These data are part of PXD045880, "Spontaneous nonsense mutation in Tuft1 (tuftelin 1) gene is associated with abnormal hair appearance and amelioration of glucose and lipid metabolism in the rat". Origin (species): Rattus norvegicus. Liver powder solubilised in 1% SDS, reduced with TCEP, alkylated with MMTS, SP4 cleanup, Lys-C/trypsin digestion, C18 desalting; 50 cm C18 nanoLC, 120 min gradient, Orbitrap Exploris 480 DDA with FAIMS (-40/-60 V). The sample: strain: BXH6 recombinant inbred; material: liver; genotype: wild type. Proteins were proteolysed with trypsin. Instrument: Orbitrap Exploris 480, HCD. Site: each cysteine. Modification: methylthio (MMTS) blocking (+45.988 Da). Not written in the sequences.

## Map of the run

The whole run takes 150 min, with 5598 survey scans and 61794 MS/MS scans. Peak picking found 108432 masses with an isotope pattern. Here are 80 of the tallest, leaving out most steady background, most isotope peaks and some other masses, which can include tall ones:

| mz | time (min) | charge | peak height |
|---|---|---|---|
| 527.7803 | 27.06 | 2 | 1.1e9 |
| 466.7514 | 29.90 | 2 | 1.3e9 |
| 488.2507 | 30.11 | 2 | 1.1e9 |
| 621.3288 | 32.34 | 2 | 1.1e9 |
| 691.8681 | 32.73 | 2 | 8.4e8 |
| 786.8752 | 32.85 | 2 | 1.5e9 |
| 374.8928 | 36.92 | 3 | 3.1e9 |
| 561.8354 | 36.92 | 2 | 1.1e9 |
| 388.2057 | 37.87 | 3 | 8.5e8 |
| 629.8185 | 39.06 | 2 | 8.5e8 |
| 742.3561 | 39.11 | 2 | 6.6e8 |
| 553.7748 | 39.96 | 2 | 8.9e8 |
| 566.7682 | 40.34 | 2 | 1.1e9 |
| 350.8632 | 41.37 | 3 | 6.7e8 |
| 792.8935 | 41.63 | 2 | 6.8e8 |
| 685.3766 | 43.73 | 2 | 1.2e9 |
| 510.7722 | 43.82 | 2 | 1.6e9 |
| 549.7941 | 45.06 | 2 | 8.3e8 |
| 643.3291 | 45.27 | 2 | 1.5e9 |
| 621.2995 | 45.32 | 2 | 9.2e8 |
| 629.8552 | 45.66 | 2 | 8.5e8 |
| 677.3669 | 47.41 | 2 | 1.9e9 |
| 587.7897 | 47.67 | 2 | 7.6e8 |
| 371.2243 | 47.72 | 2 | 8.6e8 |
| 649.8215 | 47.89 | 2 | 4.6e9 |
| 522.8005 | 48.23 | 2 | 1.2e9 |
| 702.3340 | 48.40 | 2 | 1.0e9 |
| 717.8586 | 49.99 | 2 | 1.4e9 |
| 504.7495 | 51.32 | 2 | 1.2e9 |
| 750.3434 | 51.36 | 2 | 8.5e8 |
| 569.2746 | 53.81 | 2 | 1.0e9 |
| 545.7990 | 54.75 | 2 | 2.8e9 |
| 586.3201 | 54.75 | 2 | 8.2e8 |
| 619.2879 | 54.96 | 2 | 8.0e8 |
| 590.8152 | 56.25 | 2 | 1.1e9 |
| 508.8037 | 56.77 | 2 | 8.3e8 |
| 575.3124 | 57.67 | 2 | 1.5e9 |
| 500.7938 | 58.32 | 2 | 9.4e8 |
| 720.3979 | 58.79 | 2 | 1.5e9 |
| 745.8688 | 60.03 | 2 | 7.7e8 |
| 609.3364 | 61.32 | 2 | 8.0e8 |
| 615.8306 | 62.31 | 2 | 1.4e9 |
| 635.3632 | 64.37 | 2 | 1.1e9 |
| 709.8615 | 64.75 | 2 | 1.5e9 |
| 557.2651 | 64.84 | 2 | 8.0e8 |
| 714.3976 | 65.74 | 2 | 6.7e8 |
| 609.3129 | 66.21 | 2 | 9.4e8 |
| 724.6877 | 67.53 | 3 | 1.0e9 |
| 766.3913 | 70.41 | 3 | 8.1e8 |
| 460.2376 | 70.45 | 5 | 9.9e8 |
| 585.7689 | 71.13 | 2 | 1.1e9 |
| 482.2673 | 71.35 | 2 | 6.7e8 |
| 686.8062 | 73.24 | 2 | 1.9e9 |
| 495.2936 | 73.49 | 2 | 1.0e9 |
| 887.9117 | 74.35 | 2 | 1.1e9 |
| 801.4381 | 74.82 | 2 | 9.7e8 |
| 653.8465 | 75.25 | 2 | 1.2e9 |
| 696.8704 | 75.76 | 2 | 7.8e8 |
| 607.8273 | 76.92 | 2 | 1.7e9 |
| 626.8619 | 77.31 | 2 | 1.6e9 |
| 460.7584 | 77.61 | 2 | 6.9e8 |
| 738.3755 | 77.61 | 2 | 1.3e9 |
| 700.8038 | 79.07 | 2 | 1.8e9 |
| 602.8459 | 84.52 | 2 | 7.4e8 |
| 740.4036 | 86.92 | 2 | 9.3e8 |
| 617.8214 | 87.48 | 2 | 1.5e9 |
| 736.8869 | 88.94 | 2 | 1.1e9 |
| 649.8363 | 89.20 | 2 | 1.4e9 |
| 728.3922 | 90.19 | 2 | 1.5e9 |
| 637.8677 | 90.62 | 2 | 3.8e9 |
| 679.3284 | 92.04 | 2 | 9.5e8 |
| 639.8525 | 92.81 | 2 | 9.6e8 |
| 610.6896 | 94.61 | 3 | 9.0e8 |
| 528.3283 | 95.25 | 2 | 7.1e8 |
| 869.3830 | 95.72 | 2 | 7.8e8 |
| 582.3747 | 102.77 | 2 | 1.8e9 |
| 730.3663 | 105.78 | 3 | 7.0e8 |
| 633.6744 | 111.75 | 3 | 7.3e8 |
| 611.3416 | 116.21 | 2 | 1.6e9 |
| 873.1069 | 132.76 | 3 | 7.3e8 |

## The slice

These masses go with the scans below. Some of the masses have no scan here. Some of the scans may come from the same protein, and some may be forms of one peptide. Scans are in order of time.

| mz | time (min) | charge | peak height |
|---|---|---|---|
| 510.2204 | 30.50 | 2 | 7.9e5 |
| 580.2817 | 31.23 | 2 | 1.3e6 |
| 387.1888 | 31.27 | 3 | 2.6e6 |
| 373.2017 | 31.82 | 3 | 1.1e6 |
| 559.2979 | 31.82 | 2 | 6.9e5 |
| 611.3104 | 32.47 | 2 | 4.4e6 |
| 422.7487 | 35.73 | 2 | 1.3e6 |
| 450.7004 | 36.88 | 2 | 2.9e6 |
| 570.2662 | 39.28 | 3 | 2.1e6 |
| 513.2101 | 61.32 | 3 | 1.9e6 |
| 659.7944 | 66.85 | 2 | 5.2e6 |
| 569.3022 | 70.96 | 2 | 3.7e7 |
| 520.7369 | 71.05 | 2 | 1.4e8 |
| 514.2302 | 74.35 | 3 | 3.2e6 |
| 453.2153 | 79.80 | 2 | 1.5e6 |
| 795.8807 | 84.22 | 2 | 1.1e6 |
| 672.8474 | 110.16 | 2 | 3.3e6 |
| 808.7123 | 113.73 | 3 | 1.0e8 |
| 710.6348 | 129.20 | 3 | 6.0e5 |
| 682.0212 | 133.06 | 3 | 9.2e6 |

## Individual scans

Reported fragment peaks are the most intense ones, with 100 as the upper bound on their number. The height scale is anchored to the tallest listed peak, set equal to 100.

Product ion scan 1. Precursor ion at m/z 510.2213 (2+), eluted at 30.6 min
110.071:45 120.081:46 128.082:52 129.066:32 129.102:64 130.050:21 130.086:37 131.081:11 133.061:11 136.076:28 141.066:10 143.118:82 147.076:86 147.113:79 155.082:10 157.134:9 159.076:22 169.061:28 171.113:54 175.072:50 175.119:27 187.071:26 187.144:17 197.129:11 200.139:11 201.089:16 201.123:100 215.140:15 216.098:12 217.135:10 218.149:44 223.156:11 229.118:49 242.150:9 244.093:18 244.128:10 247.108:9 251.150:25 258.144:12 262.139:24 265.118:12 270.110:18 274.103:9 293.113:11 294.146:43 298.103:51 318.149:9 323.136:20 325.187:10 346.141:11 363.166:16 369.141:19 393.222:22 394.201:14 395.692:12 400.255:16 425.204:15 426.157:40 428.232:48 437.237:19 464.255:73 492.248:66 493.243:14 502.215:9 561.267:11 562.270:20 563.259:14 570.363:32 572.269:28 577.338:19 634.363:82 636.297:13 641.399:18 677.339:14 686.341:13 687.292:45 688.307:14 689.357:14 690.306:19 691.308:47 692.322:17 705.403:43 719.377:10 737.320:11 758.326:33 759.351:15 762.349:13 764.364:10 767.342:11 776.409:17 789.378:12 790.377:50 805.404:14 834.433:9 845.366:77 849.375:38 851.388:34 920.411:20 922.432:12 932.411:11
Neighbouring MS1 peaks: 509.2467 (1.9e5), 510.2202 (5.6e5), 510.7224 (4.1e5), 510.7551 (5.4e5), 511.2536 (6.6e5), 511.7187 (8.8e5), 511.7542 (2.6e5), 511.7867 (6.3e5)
Marked peaks: 120.081 is F immonium | 129.102 is y1-H2O | 130.086 is y1-NH3 | 136.076 is Y immonium | 147.076 is a2 | 147.113 is y1 | 175.072 is b2 | 244.093 is b3-H2O | 244.128 is y2-H2O | 262.139 is y2 | 274.103 is internal SAD | 425.204 is y3 | 572.269 is y4 | 687.292 is y5 | 758.326 is y6 | 845.366 is y7 | 932.411 is y8
Sequence: SSSADFYDK
Probability: 99%
Also possible: -
Source protein: ATP-binding cassette sub-family G member 5 (Abcg5, Q99PE7)
Looks chimeric with: EGEAGIAVM(+15.99)K, charge 2, m/z 510.76; its peaks: 187.071 is b2 | 294.146 is y2 | 464.255 is y4 | 577.338 is y5 | 634.363 is y6 | 834.433 is y8

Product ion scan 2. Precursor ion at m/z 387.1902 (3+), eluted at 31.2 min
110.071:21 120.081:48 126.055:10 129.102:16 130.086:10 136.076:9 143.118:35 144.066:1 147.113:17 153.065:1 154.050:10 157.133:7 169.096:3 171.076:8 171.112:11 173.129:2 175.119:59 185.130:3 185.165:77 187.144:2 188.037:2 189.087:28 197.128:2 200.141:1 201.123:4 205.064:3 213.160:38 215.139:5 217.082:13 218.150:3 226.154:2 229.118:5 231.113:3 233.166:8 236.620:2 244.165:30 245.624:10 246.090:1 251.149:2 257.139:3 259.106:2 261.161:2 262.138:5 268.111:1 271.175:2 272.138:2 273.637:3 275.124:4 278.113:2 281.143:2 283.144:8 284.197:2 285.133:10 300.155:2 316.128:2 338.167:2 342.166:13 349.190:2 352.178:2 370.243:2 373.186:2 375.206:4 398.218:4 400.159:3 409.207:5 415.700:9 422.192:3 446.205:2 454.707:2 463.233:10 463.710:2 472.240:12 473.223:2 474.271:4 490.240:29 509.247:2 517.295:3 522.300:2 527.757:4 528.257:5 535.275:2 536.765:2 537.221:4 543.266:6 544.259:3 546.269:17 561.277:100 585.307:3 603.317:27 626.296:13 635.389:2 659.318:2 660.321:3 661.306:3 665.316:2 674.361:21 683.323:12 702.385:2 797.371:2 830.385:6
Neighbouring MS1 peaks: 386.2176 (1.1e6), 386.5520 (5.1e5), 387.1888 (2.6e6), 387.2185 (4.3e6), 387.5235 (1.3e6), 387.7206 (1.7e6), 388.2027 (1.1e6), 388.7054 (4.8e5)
Marked peaks: 110.071 is H immonium | 120.081 is F immonium | 129.102 is y1-H2O | 130.086 is y1-NH3 | 147.113 is y1 | 189.087 is a2 | 217.082 is b2 | 262.138 is y2 | 273.637 is y4²⁺ | 342.166 is y5²⁺ | 398.218 is internal LFH | 400.159 is internal HFD | 409.207 is y3 | 415.700 is y6²⁺ | 422.192 is internal FHH | 463.233 is y7-H2O²⁺ | 472.240 is y7²⁺ | 527.757 is y8-H2O²⁺ | 528.257 is y4-H2O | 535.275 is internal LFHH | 536.765 is y8²⁺ | 537.221 is internal HHFD | 546.269 is y4 | 665.316 is y5-H2O | 683.323 is y5 | 830.385 is y6
Sequence: SELFHHFDK
Probability: 99%
Also possible: -
Source protein: ATP-binding cassette sub-family G member 5 (Abcg5, Q99PE7)

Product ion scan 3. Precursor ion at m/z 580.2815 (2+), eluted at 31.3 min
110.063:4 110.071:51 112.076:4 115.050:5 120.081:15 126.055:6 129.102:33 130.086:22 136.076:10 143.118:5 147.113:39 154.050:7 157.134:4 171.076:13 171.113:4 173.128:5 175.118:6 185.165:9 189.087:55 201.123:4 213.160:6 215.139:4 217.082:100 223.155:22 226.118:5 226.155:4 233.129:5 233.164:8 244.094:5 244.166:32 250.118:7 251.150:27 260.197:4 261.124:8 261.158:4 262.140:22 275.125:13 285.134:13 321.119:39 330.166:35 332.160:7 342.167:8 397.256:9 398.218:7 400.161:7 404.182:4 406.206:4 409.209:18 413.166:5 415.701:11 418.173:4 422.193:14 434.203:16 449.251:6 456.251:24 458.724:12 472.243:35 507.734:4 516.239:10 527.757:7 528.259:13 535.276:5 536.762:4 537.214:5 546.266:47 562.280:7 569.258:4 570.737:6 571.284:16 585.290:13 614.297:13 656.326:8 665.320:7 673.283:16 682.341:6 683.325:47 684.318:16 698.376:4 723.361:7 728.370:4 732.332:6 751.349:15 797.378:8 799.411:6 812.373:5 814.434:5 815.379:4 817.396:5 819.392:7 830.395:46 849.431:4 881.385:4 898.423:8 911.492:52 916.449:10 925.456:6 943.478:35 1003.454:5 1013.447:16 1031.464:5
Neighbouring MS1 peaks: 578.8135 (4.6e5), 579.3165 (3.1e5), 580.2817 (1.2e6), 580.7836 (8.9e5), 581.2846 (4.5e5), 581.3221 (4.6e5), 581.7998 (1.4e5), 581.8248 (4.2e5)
The same neutral mass as scan 2, in a different charge state and at about the same time. Shared peaks include that scan's y3, y4, y5, y5²⁺, y6, y6²⁺, y7²⁺ and y8²⁺.
Marked peaks: 110.071 is H immonium | 120.081 is F immonium | 129.102 is y1-H2O | 130.086 is y1-NH3 | 147.113 is y1 | 189.087 is a2 | 217.082 is b2 | 233.164 is internal LF-CO | 261.158 is internal LF | 262.140 is y2 | 275.125 is internal HH | 285.134 is internal FH | 330.166 is b3 | 342.167 is y5²⁺ | 398.218 is internal LFH | 400.161 is internal HFD | 409.209 is y3 | 415.701 is y6²⁺ | 422.193 is internal FHH | 472.243 is y7²⁺ | 527.757 is y8-H2O²⁺ | 528.259 is y4-H2O | 535.276 is internal LFHH | 536.762 is y8²⁺ | 546.266 is y4 | 569.258 is internal FHHF | 614.297 is b5 | 665.320 is y5-H2O | 683.325 is y5 | 723.361 is a6 | 751.349 is b6 | 830.395 is y6 | 898.423 is b7 | 943.478 is y7 | 1013.447 is b8
Sequence: SELFHHFDK
Probability: 99%
Also possible: -
Source protein: ATP-binding cassette sub-family G member 5 (Abcg5, Q99PE7)

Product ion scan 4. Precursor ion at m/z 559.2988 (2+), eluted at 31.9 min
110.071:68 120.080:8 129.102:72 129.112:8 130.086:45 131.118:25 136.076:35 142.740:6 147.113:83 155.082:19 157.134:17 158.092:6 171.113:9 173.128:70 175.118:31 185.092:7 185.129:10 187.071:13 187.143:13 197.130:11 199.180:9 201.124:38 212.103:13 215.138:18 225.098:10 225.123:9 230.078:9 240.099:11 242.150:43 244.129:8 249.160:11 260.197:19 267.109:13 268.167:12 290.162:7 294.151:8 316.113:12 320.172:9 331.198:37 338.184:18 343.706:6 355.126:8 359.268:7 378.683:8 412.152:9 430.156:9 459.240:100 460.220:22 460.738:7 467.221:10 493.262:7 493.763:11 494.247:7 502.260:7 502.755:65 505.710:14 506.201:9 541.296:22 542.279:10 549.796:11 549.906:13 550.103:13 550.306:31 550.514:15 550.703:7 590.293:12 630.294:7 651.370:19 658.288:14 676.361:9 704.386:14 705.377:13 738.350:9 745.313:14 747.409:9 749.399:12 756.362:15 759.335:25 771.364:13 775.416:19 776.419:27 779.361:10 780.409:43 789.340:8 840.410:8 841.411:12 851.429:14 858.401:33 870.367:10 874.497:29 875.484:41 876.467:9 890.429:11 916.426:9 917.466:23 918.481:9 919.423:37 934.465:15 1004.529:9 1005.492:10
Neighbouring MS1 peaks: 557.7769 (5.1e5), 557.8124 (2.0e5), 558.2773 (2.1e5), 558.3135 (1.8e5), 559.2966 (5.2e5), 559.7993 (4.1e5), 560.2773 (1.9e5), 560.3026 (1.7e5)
Marked peaks: 110.071 is H immonium | 129.102 is y1-H2O | 130.086 is y1-NH3 | 136.076 is Y immonium | 147.113 is y1 | 173.128 is a2 | 201.124 is b2 | 260.197 is y2 | 320.172 is b3-H2O | 338.184 is b3 | 359.268 is y3 | 459.240 is y7²⁺ | 467.221 is b4 | 494.247 is y8-NH3²⁺ | 502.755 is y8²⁺ | 630.294 is b5 | 651.370 is y5 | 759.335 is b6 | 780.409 is y6 | 858.401 is b7 | 917.466 is y7
Sequence: LSHEYEVIK
Probability: 99%
Also possible: -
Source protein: Thyroid hormone receptor interactor 11 (Trip11, A0A8I5ZKA2)

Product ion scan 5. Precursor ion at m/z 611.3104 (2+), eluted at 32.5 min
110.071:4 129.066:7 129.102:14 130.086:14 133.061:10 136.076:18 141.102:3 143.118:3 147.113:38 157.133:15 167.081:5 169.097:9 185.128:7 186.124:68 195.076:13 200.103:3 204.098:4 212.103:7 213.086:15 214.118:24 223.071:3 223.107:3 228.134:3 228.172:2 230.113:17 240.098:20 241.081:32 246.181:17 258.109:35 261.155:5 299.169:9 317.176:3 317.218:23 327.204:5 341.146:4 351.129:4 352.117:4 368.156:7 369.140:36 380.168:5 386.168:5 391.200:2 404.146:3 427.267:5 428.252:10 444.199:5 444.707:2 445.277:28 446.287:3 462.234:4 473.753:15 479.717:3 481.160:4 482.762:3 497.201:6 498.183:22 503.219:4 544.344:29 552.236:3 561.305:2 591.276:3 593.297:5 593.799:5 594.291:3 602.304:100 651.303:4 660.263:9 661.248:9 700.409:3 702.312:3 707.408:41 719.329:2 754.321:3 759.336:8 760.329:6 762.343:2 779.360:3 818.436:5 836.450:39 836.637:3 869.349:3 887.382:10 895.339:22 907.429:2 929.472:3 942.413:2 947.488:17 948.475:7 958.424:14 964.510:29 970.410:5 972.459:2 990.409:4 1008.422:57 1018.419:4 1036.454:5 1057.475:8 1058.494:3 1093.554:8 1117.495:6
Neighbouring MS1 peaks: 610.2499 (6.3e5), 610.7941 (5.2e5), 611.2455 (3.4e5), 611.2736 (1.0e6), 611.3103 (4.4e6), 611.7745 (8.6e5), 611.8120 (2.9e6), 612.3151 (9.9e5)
Marked peaks: 129.102 is y1-H2O | 130.086 is y1-NH3 | 136.076 is Y immonium | 147.113 is y1 | 200.103 is internal QA | 228.134 is internal VQ | 228.172 is y2-H2O | 230.113 is a2 | 240.098 is b2-H2O | 241.081 is b2-NH3 | 246.181 is y2 | 258.109 is b2 | 299.169 is internal VQA | 317.218 is y3 | 368.156 is b3-H2O | 369.140 is b3-NH3 | 386.168 is b3 | 391.200 is internal YVQ | 427.267 is y4-H2O | 428.252 is y4-NH3 | 445.277 is y4 | 462.234 is internal YVQA | 473.753 is y8-H2O²⁺ | 482.762 is y8²⁺ | 497.201 is b4-H2O | 498.183 is b4-NH3 | 544.344 is y5 | 602.304 is precursor-H2O²⁺ | 660.263 is b5-H2O | 661.248 is b5-NH3 | 707.408 is y6 | 759.336 is b6-H2O | 818.436 is y7-H2O | 836.450 is y7 | 887.382 is b7-H2O | 947.488 is y8-NH3 | 958.424 is b8-H2O | 964.510 is y8 | 1093.554 is y9
Sequence: QEQEYVQAVK
Probability: 99%
Also possible: -
Source protein: Annexin A1 (Anxa1, P07150)

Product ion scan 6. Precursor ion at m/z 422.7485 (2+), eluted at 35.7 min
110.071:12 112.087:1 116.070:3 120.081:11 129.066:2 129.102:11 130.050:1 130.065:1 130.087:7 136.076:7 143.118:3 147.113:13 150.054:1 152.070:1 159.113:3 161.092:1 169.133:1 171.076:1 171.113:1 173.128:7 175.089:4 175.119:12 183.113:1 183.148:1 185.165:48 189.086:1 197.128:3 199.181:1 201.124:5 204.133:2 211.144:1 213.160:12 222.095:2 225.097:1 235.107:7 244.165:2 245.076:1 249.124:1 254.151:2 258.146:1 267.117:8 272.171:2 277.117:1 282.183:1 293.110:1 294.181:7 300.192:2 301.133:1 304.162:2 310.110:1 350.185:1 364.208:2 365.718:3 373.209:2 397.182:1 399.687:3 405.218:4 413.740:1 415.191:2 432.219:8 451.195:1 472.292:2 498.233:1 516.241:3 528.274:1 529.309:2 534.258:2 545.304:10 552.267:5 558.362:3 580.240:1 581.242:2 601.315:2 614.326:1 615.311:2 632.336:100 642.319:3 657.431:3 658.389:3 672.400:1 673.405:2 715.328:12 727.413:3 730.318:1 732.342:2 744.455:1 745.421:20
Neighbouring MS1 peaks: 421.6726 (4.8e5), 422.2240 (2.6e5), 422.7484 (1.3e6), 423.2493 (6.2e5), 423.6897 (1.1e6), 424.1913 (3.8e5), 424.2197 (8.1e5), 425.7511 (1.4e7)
Marked peaks: 112.087 is R-NH3 immonium | 173.128 is internal LS-CO | 175.119 is y1 | 183.113 is internal LS-H2O | 185.165 is a2 | 201.124 is internal LS | 213.160 is b2 | 282.183 is b3-H2O | 300.192 is b3 | 304.162 is y2 | 364.208 is y6-H2O²⁺ | 413.740 is precursor-H2O²⁺ | 415.191 is y3-NH3 | 432.219 is y3 | 528.274 is y4-NH3 | 545.304 is y4 | 614.326 is y5-H2O | 615.311 is y5-NH3 | 632.336 is y5 | 727.413 is y6-H2O | 745.421 is y6
Sequence: VLSLQER
Probability: 99%
Also possible: -
Source protein: Thyroid hormone receptor interactor 11 (Trip11, A0A8I5ZKA2)

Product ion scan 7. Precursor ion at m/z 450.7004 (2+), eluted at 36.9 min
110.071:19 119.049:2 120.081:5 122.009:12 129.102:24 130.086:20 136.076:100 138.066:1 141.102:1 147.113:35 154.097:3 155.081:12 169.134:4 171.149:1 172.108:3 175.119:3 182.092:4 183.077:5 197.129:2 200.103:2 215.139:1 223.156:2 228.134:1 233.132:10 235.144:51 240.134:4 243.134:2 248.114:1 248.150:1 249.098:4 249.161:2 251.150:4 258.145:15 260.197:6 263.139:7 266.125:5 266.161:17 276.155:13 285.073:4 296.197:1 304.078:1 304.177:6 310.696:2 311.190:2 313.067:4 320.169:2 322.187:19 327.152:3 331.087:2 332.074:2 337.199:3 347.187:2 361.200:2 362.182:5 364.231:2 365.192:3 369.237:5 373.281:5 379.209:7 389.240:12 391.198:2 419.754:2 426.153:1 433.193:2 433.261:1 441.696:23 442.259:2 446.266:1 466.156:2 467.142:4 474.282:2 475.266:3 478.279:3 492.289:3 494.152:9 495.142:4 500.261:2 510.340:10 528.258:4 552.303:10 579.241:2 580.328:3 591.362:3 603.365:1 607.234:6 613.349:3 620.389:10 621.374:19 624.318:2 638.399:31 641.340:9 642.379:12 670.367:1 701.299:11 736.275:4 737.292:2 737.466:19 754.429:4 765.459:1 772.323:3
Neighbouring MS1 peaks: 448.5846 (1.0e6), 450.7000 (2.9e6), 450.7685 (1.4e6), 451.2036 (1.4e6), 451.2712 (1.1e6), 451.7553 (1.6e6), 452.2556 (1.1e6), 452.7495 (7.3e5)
Marked peaks: 129.102 is y1-H2O | 130.086 is y1-NH3 | 136.076 is Y immonium | 147.113 is y1 | 172.108 is a2 | 182.092 is b2-H2O | 183.077 is b2-NH3 | 200.103 is b2 | 258.145 is y2-H2O | 276.155 is y2 | 331.087 is b3-H2O | 332.074 is b3-NH3 | 389.240 is y3 | 426.153 is internal CYI | 441.696 is precursor-H2O²⁺ | 494.152 is b4-H2O | 552.303 is y4 | 607.234 is b5-H2O | 701.299 is y5 | 736.275 is b6-H2O
Sequence: QACYIEK
Probability: 99%
Also possible: -
Source protein: Annexin A1 (Anxa1, P07150)

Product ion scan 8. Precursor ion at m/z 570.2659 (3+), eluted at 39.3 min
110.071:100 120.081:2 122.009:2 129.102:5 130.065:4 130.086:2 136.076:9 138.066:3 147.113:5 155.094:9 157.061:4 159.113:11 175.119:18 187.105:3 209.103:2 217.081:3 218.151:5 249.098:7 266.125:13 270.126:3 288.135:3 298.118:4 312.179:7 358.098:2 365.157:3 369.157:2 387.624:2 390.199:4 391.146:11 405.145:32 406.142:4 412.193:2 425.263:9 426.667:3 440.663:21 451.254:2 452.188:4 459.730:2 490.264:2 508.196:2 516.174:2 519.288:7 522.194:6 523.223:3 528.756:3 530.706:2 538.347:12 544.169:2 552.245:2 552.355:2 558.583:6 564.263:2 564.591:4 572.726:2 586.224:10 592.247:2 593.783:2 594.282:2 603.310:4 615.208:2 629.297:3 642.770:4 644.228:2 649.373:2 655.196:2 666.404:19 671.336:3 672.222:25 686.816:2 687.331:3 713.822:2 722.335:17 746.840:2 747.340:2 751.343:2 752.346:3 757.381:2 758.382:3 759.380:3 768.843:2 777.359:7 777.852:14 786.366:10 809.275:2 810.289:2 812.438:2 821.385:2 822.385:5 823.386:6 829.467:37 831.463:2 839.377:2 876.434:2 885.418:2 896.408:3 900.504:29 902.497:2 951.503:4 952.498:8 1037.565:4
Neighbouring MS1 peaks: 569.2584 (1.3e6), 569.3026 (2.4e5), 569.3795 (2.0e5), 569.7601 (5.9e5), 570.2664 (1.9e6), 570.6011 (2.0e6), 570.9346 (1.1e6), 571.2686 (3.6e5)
Marked peaks: 110.071 is H immonium | 136.076 is Y immonium | 175.119 is y1 | 209.103 is internal HA | 249.098 is b2-NH3 | 266.125 is b2 | 312.179 is y2 | 358.098 is internal ACH | 405.145 is b7²⁺ | 425.263 is y3 | 440.663 is b8²⁺ | 452.188 is b4 | 519.288 is y8²⁺ | 522.194 is b9²⁺ | 523.223 is b5 | 538.347 is y4 | 564.263 is precursor-H2O³⁺ | 564.591 is precursor-NH3³⁺ | 586.224 is b10²⁺ | 593.783 is y9²⁺ | 594.282 is y9²⁺ M+1 | 629.297 is y10²⁺ | 642.770 is b11²⁺ | 644.228 is a6 | 649.373 is y5-NH3 | 655.196 is b6-NH3 | 666.404 is y5 | 672.222 is b6 | 686.816 is y11²⁺ | 713.822 is y12-NH3²⁺ | 722.335 is y12²⁺ | 777.359 is y13-H2O²⁺ | 777.852 is y13-NH3²⁺ | 786.366 is y13²⁺ | 809.275 is b7 | 812.438 is y6-NH3 | 829.467 is y6 | 900.504 is y7 | 1037.565 is y8
Sequence: HQADACHAYQIIHR
Probability: 99%
Also possible: -
Source protein: Legumain (Lgmn, Q9R0J8)

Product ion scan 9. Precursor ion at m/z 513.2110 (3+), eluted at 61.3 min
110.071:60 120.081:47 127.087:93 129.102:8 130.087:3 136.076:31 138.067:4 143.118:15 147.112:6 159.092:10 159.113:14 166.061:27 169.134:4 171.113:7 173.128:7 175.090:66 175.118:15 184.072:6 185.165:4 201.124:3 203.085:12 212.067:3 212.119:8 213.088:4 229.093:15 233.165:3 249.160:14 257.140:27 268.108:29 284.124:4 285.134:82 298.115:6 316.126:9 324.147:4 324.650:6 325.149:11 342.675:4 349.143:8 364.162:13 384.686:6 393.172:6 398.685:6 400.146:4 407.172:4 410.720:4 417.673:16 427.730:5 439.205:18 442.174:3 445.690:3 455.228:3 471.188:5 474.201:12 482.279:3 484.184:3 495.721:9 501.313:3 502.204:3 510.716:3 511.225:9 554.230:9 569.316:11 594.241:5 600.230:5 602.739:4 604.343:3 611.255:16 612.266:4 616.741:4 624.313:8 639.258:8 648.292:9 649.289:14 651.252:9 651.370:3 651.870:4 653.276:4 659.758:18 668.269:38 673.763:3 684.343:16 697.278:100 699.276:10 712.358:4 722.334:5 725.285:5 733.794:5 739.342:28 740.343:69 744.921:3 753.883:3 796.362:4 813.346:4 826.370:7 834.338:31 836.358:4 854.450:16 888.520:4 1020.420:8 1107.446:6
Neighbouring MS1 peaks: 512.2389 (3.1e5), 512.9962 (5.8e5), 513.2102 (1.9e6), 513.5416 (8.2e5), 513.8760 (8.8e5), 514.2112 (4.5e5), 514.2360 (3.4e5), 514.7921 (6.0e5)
Marked peaks: 110.071 is H immonium | 120.081 is F immonium | 159.092 is W immonium | 175.090 is a2 | 175.118 is y1 | 203.085 is b2 | 298.115 is internal NNS-H2O | 316.126 is internal NNS | 349.143 is y5²⁺ | 364.162 is internal HPE | 417.673 is y6²⁺ | 471.188 is y3 | 502.204 is y7-NH3²⁺ | 510.716 is y7²⁺ | 554.230 is y8²⁺ | 600.230 is y4 | 602.739 is y9-NH3²⁺ | 611.255 is y9²⁺ | 659.758 is y10-NH3²⁺ | 668.269 is y10²⁺ | 697.278 is y5 | 725.285 is y11-NH3²⁺ | 733.794 is y11²⁺ | 834.338 is y6 | 1020.420 is y7 | 1107.446 is y8
Sequence: AMNNSWHPECFR
Probability: 99%
Also possible: -
Source protein: LIM and senescent cell antigen-like-containing domain protein (RGD1560732_predicted, A6K3T2)

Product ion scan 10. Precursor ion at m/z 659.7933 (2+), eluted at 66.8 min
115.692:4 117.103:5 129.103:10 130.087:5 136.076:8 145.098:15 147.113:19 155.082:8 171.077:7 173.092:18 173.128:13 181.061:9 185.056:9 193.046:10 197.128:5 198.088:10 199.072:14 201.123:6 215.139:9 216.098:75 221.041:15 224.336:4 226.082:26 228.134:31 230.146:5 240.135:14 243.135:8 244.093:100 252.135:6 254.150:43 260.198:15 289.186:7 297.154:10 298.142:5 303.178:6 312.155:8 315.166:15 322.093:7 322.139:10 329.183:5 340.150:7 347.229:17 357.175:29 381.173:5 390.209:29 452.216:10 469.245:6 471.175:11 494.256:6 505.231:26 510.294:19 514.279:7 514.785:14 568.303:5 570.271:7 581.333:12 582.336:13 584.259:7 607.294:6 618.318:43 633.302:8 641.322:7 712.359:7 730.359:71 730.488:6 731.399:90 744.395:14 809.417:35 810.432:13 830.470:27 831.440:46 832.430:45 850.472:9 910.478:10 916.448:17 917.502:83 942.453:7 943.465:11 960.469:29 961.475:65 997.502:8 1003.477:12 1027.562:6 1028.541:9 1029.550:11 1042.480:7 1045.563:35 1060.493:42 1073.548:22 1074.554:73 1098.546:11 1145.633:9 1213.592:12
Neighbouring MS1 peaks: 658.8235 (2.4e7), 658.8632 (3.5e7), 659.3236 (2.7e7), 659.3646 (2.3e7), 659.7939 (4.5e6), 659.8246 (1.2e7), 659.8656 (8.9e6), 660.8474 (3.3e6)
Marked peaks: 129.103 is y1-H2O | 130.087 is y1-NH3 | 147.113 is y1 | 193.046 is a2 | 221.041 is b2 | 322.093 is b3 | 329.183 is y3-H2O | 494.256 is y4 | 641.322 is y5 | 712.359 is y6 | 809.417 is y7 | 910.478 is y8 | 997.502 is y9 | 1098.546 is y10
Sequence: CATSTPAFFAEK
Probability: 90%
Also possible: -
Source protein: Annexin A1 (Anxa1, P07150)
Looks chimeric with: ATVQSVLLDSAGR, charge 2, m/z 658.86; its peaks: 173.092 is b2 | 303.178 is y3 | 390.209 is y4 | 618.318 is y6 | 731.399 is y7 | 830.470 is y8 | 917.502 is y9 | 1045.563 is y10

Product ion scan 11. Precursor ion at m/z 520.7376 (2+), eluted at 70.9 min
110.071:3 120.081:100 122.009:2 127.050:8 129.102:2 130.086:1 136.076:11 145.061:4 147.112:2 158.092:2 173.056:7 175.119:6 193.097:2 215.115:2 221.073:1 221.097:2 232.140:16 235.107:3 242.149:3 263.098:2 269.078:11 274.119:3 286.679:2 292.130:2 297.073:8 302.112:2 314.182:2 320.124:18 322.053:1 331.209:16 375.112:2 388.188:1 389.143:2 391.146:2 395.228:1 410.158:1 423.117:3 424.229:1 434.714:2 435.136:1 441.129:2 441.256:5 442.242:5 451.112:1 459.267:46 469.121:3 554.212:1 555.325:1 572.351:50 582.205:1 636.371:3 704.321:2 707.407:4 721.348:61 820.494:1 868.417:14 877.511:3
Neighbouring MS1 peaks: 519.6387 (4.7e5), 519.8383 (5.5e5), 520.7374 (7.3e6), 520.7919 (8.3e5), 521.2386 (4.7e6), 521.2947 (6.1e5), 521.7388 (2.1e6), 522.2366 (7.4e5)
Marked peaks: 120.081 is F immonium | 145.061 is a2 | 158.092 is y1-NH3 | 173.056 is b2 | 175.119 is y1 | 215.115 is y2-NH3 | 232.140 is y2 | 242.149 is internal IQ | 269.078 is internal FC-CO | 286.679 is y5²⁺ | 292.130 is a3 | 297.073 is internal FC | 302.112 is b3-H2O | 314.182 is y3-NH3 | 320.124 is b3 | 331.209 is y3 | 391.146 is internal CIQ | 410.158 is internal FCI | 434.714 is y7²⁺ | 441.129 is a4 | 441.256 is y4-H2O | 442.242 is y4-NH3 | 451.112 is b4-H2O | 459.267 is y4 | 469.121 is b4 | 554.212 is a5 | 555.325 is y5-NH3 | 572.351 is y5 | 582.205 is b5 | 704.321 is y6-NH3 | 721.348 is y6 | 868.417 is y7
Sequence: GDFCIQVGR
Probability: 99%
Also possible: -
Source protein: Nucleoside diphosphate kinase B (Nme2, P19804) (or a close relative)

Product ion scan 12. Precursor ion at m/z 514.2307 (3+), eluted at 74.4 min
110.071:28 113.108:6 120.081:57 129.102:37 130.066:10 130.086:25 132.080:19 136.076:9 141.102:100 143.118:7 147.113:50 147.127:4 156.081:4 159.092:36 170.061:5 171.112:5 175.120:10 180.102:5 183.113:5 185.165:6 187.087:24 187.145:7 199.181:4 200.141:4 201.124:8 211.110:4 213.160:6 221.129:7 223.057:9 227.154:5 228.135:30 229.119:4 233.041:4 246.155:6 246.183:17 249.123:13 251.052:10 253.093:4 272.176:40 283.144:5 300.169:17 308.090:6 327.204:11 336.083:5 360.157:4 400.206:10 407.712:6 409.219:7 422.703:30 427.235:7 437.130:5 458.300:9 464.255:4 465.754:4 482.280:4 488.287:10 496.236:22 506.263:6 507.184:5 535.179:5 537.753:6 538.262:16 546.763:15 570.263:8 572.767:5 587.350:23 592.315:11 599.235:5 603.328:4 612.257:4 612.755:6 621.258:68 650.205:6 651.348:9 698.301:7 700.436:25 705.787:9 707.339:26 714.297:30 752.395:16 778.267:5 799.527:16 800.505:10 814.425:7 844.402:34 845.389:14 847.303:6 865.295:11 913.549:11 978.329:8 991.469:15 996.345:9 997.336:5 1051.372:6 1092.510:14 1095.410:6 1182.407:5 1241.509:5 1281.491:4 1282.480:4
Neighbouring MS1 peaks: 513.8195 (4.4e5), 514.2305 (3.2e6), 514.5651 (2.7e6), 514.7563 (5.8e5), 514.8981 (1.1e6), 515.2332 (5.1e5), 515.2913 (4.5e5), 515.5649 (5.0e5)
Marked peaks: 110.071 is H immonium | 120.081 is F immonium | 129.102 is y1-H2O | 130.086 is y1-NH3 | 147.113 is y1 | 159.092 is W immonium | 221.129 is internal TF-CO | 223.057 is internal CT-CO | 233.041 is internal CT-H2O | 246.183 is y2 | 249.123 is internal TF | 251.052 is internal CT | 253.093 is internal HD | 272.176 is a2 | 300.169 is b2 | 308.090 is internal WC-CO | 336.083 is internal WC | 422.703 is y7²⁺ | 437.130 is internal WCT | 464.255 is y4 | 496.236 is y8²⁺ | 535.179 is internal CTFH | 537.753 is y9-H2O²⁺ | 546.763 is y9²⁺ | 592.315 is y5 | 612.257 is y10-H2O²⁺ | 612.755 is y10-NH3²⁺ | 621.258 is y10²⁺ | 705.787 is y11-NH3²⁺ | 707.339 is y6 | 714.297 is y11²⁺ | 844.402 is y7 | 991.469 is y8 | 1092.510 is y9 | 1241.509 is y10
Sequence: LWCTFHDQSMVK
Probability: 99%
Also possible: -
Source protein: Aldo-keto reductase family 1 member B1 (Akr1b1, P07943)
Looks chimeric with: EFTLEFSR, charge 2, m/z 514.76; its peaks: 175.120 is y1 | 409.219 is y3 | 538.262 is y4 | 651.348 is y5 | 752.395 is y6

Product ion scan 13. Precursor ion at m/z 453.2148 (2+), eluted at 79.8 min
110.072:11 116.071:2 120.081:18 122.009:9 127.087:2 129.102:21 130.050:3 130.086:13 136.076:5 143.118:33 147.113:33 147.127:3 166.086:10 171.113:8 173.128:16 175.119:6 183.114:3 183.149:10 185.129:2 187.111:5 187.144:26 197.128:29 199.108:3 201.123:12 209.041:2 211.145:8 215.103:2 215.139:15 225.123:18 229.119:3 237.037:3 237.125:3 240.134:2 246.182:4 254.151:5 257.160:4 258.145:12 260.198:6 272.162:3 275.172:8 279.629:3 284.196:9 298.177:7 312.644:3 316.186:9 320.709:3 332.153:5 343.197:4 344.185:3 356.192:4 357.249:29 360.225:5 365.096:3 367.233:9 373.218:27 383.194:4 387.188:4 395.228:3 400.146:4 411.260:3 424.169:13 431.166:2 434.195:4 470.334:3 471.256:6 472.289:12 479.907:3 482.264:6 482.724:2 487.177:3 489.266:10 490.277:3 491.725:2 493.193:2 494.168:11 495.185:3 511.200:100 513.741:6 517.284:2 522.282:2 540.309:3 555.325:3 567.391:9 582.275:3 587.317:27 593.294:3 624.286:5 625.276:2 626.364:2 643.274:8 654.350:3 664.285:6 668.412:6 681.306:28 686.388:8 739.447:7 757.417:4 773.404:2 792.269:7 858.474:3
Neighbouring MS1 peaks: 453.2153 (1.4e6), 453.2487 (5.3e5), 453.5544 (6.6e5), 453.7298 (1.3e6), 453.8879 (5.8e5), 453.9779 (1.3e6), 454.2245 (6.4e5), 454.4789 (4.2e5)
Marked peaks: 129.102 is y1-H2O | 130.086 is y1-NH3 | 147.113 is y1 | 197.128 is a2 | 225.123 is b2 | 254.151 is a3 | 257.160 is y2-H2O | 258.145 is y2-NH3 | 275.172 is y2 | 284.196 is internal LGL | 312.644 is y5²⁺ | 332.153 is y6-H2O²⁺ | 365.096 is internal SCQ | 367.233 is a4 | 395.228 is b4 | 424.169 is y3 | 482.264 is b5 | 493.193 is y4-H2O | 494.168 is y4-NH3 | 511.200 is y4 | 624.286 is y5 | 664.285 is y6-NH3 | 681.306 is y6
Sequence: (-17.03)-QLGLSCQK
Probability: 99%
Also possible: -
Source protein: Aminoacylase-1A (Acy1a, Q6AYS7)
Looks chimeric with: SLADLTAVDVPTR, charge 3, m/z 453.25; its peaks: 175.119 is y1 | 201.123 is b2 | 272.162 is b3 | 373.218 is y3 | 387.188 is b4 | 472.289 is y4 | 587.317 is y5 | 686.388 is y6 | 757.417 is y7 | 858.474 is y8

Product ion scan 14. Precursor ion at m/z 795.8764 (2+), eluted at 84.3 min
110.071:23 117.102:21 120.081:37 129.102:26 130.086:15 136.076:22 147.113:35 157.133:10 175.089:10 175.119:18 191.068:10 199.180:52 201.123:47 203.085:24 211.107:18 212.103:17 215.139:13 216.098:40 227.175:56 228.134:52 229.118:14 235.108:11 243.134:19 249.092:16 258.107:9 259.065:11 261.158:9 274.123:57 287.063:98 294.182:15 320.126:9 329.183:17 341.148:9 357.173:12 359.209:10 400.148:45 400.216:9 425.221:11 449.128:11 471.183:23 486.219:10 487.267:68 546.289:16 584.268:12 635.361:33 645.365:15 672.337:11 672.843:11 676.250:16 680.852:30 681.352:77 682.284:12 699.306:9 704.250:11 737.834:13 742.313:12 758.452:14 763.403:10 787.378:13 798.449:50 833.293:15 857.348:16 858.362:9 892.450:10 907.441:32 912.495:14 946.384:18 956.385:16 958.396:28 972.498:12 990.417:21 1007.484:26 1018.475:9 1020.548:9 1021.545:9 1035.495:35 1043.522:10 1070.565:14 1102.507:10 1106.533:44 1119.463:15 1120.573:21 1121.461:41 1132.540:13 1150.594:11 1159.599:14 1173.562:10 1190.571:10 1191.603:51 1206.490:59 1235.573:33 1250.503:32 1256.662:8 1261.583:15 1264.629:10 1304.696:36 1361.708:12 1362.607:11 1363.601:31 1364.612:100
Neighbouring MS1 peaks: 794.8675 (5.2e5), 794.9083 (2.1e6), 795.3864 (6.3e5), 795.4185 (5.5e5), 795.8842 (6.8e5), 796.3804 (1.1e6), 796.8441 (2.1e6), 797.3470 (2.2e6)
Marked peaks: 110.071 is H immonium | 120.081 is F immonium | 129.102 is y1-H2O | 130.086 is y1-NH3 | 147.113 is y1 | 259.065 is a2 | 287.063 is b2 | 294.182 is y2 | 341.148 is b6-H2O²⁺ | 400.148 is b3 | 425.221 is y3 | 471.183 is b4 | 486.219 is internal IDEQ | 584.268 is b5 | 635.361 is y5 | 699.306 is b6 | 892.450 is y7 | 956.385 is b8 | 1007.484 is y8 | 1120.573 is y9 | 1191.603 is y10 | 1304.696 is y11
Sequence: CHLAIDEQPLMFK
Probability: 99%
Also possible: -
Source protein: a variant or close relative of LIM and senescent cell antigen-like-containing domain protein (RGD1560732_predicted, A6K3T2)

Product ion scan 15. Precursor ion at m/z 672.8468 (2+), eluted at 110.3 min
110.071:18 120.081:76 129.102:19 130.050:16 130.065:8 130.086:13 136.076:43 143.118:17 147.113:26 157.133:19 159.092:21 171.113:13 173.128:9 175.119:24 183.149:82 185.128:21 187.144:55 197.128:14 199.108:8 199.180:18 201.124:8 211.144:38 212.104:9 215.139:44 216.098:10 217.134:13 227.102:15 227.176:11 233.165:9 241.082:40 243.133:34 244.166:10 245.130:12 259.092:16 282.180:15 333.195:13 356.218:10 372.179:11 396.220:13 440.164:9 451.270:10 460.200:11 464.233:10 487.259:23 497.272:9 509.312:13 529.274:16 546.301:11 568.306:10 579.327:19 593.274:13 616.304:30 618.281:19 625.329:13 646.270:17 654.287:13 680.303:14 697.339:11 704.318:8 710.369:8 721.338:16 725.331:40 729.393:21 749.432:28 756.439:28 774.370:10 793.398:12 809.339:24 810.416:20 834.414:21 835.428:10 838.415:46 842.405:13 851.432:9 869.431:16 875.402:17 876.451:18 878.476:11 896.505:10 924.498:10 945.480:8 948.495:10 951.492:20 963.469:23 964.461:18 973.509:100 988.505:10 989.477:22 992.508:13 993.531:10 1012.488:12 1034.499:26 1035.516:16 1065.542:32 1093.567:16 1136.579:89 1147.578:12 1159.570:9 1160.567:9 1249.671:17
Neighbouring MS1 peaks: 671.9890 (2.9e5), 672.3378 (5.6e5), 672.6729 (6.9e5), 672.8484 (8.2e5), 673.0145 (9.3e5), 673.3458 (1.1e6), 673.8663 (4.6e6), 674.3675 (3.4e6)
Marked peaks: 120.081 is F immonium | 130.050 is b1 | 175.119 is y1 | 241.082 is b2-H2O | 259.092 is b2 | 372.179 is b3 | 487.259 is y9²⁺ | 529.274 is y5 | 616.304 is b5 | 729.393 is b6 | 876.451 is y8 | 973.509 is y9
Sequence: (+42.01)-SELPFLSPEGAR
Probability: 99%
Also possible: -
Source protein: ATP-binding cassette sub-family G member 5 (Abcg5, Q99PE7)

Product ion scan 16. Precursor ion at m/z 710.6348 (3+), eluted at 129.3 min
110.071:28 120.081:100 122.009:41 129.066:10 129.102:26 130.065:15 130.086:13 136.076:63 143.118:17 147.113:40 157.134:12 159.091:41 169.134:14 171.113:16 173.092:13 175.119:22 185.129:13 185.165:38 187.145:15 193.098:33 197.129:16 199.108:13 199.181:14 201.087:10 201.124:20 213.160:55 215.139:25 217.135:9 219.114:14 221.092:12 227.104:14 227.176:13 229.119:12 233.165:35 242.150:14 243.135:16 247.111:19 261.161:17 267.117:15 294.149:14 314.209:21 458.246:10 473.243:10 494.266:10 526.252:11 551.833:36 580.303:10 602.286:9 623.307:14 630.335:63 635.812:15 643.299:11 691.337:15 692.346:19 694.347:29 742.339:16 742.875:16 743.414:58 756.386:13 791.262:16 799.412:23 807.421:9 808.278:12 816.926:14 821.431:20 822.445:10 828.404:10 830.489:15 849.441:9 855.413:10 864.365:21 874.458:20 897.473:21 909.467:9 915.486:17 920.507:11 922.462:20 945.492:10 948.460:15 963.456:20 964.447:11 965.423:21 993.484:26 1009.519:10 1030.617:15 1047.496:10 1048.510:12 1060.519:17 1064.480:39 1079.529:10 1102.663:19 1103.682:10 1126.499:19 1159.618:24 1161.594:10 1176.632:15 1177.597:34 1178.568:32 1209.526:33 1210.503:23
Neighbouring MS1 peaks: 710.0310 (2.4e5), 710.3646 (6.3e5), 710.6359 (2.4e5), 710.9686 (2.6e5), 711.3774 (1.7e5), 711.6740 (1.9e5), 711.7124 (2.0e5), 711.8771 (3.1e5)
Marked peaks: 175.119 is y1 | 473.243 is y8²⁺ | 630.335 is y5 | 743.414 is y6 | 791.262 is b7-NH3 | 808.278 is b7 | 874.458 is y7 | 945.492 is y8 | 1060.519 is y9 | 1209.526 is y10
Sequence: ECNMGNLICDAMINNNLR
Probability: 90%
Also possible: -
Source protein: 5'-nucleotidase (Nt5e, P21588)

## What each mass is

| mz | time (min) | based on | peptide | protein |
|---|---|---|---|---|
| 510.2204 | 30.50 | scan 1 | SSSADFYDK | Abcg5 |
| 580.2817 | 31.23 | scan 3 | SELFHHFDK | Abcg5 |
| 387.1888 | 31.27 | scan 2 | SELFHHFDK | Abcg5 |
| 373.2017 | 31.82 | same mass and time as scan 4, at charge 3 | LSHEYEVIK | Trip11 |
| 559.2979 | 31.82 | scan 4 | LSHEYEVIK | Trip11 |
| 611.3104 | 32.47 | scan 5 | QEQEYVQAVK | Anxa1 |
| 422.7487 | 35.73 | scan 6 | VLSLQER | Trip11 |
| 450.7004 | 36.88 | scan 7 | QACYIEK | Anxa1 |
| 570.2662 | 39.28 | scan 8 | HQADACHAYQIIHR | Lgmn |
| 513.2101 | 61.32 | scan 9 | AMNNSWHPECFR | LIM and senescent cell antigen-like-containing domain protein (A6K3T2) |
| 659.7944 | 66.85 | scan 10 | CATSTPAFFAEK | Anxa1 |
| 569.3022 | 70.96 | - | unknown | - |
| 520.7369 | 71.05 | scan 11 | GDFCIQVGR | Nme2 (or a close relative) |
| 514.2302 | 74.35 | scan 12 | LWCTFHDQSMVK | Akr1b1 |
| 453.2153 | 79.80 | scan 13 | (-17.03)-QLGLSCQK | Acy1a |
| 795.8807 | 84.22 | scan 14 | CHLAIDEQPLMFK | a variant or close relative of LIM and senescent cell antigen-like-containing domain protein (A6K3T2) |
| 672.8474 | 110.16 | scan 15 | (+42.01)-SELPFLSPEGAR | Abcg5 |
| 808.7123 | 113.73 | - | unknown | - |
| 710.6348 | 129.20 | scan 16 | ECNMGNLICDAMINNNLR | Nt5e |
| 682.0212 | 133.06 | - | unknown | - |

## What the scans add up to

- Scans 1, 2, 3 and 15: 3 peptides of ATP-binding cassette sub-family G member 5 (Abcg5, Q99PE7). These scans cover residues 2-13, 159-167 and 255-263 of its 652 residues.
- Scans 4 and 6: 2 peptides of Thyroid hormone receptor interactor 11 (Trip11, A0A8I5ZKA2). These scans cover residues 411-419 and 1676-1682 of its 1914 residues.
- Scans 5, 7 and 10: 3 peptides of Annexin A1 (Anxa1, P07150). These scans cover residues 10-26 and 270-281 of its 346 residues.
- Scans 9 and 14: 2 peptides of LIM and senescent cell antigen-like-containing domain protein (RGD1560732_predicted, A6K3T2) or of its close relatives.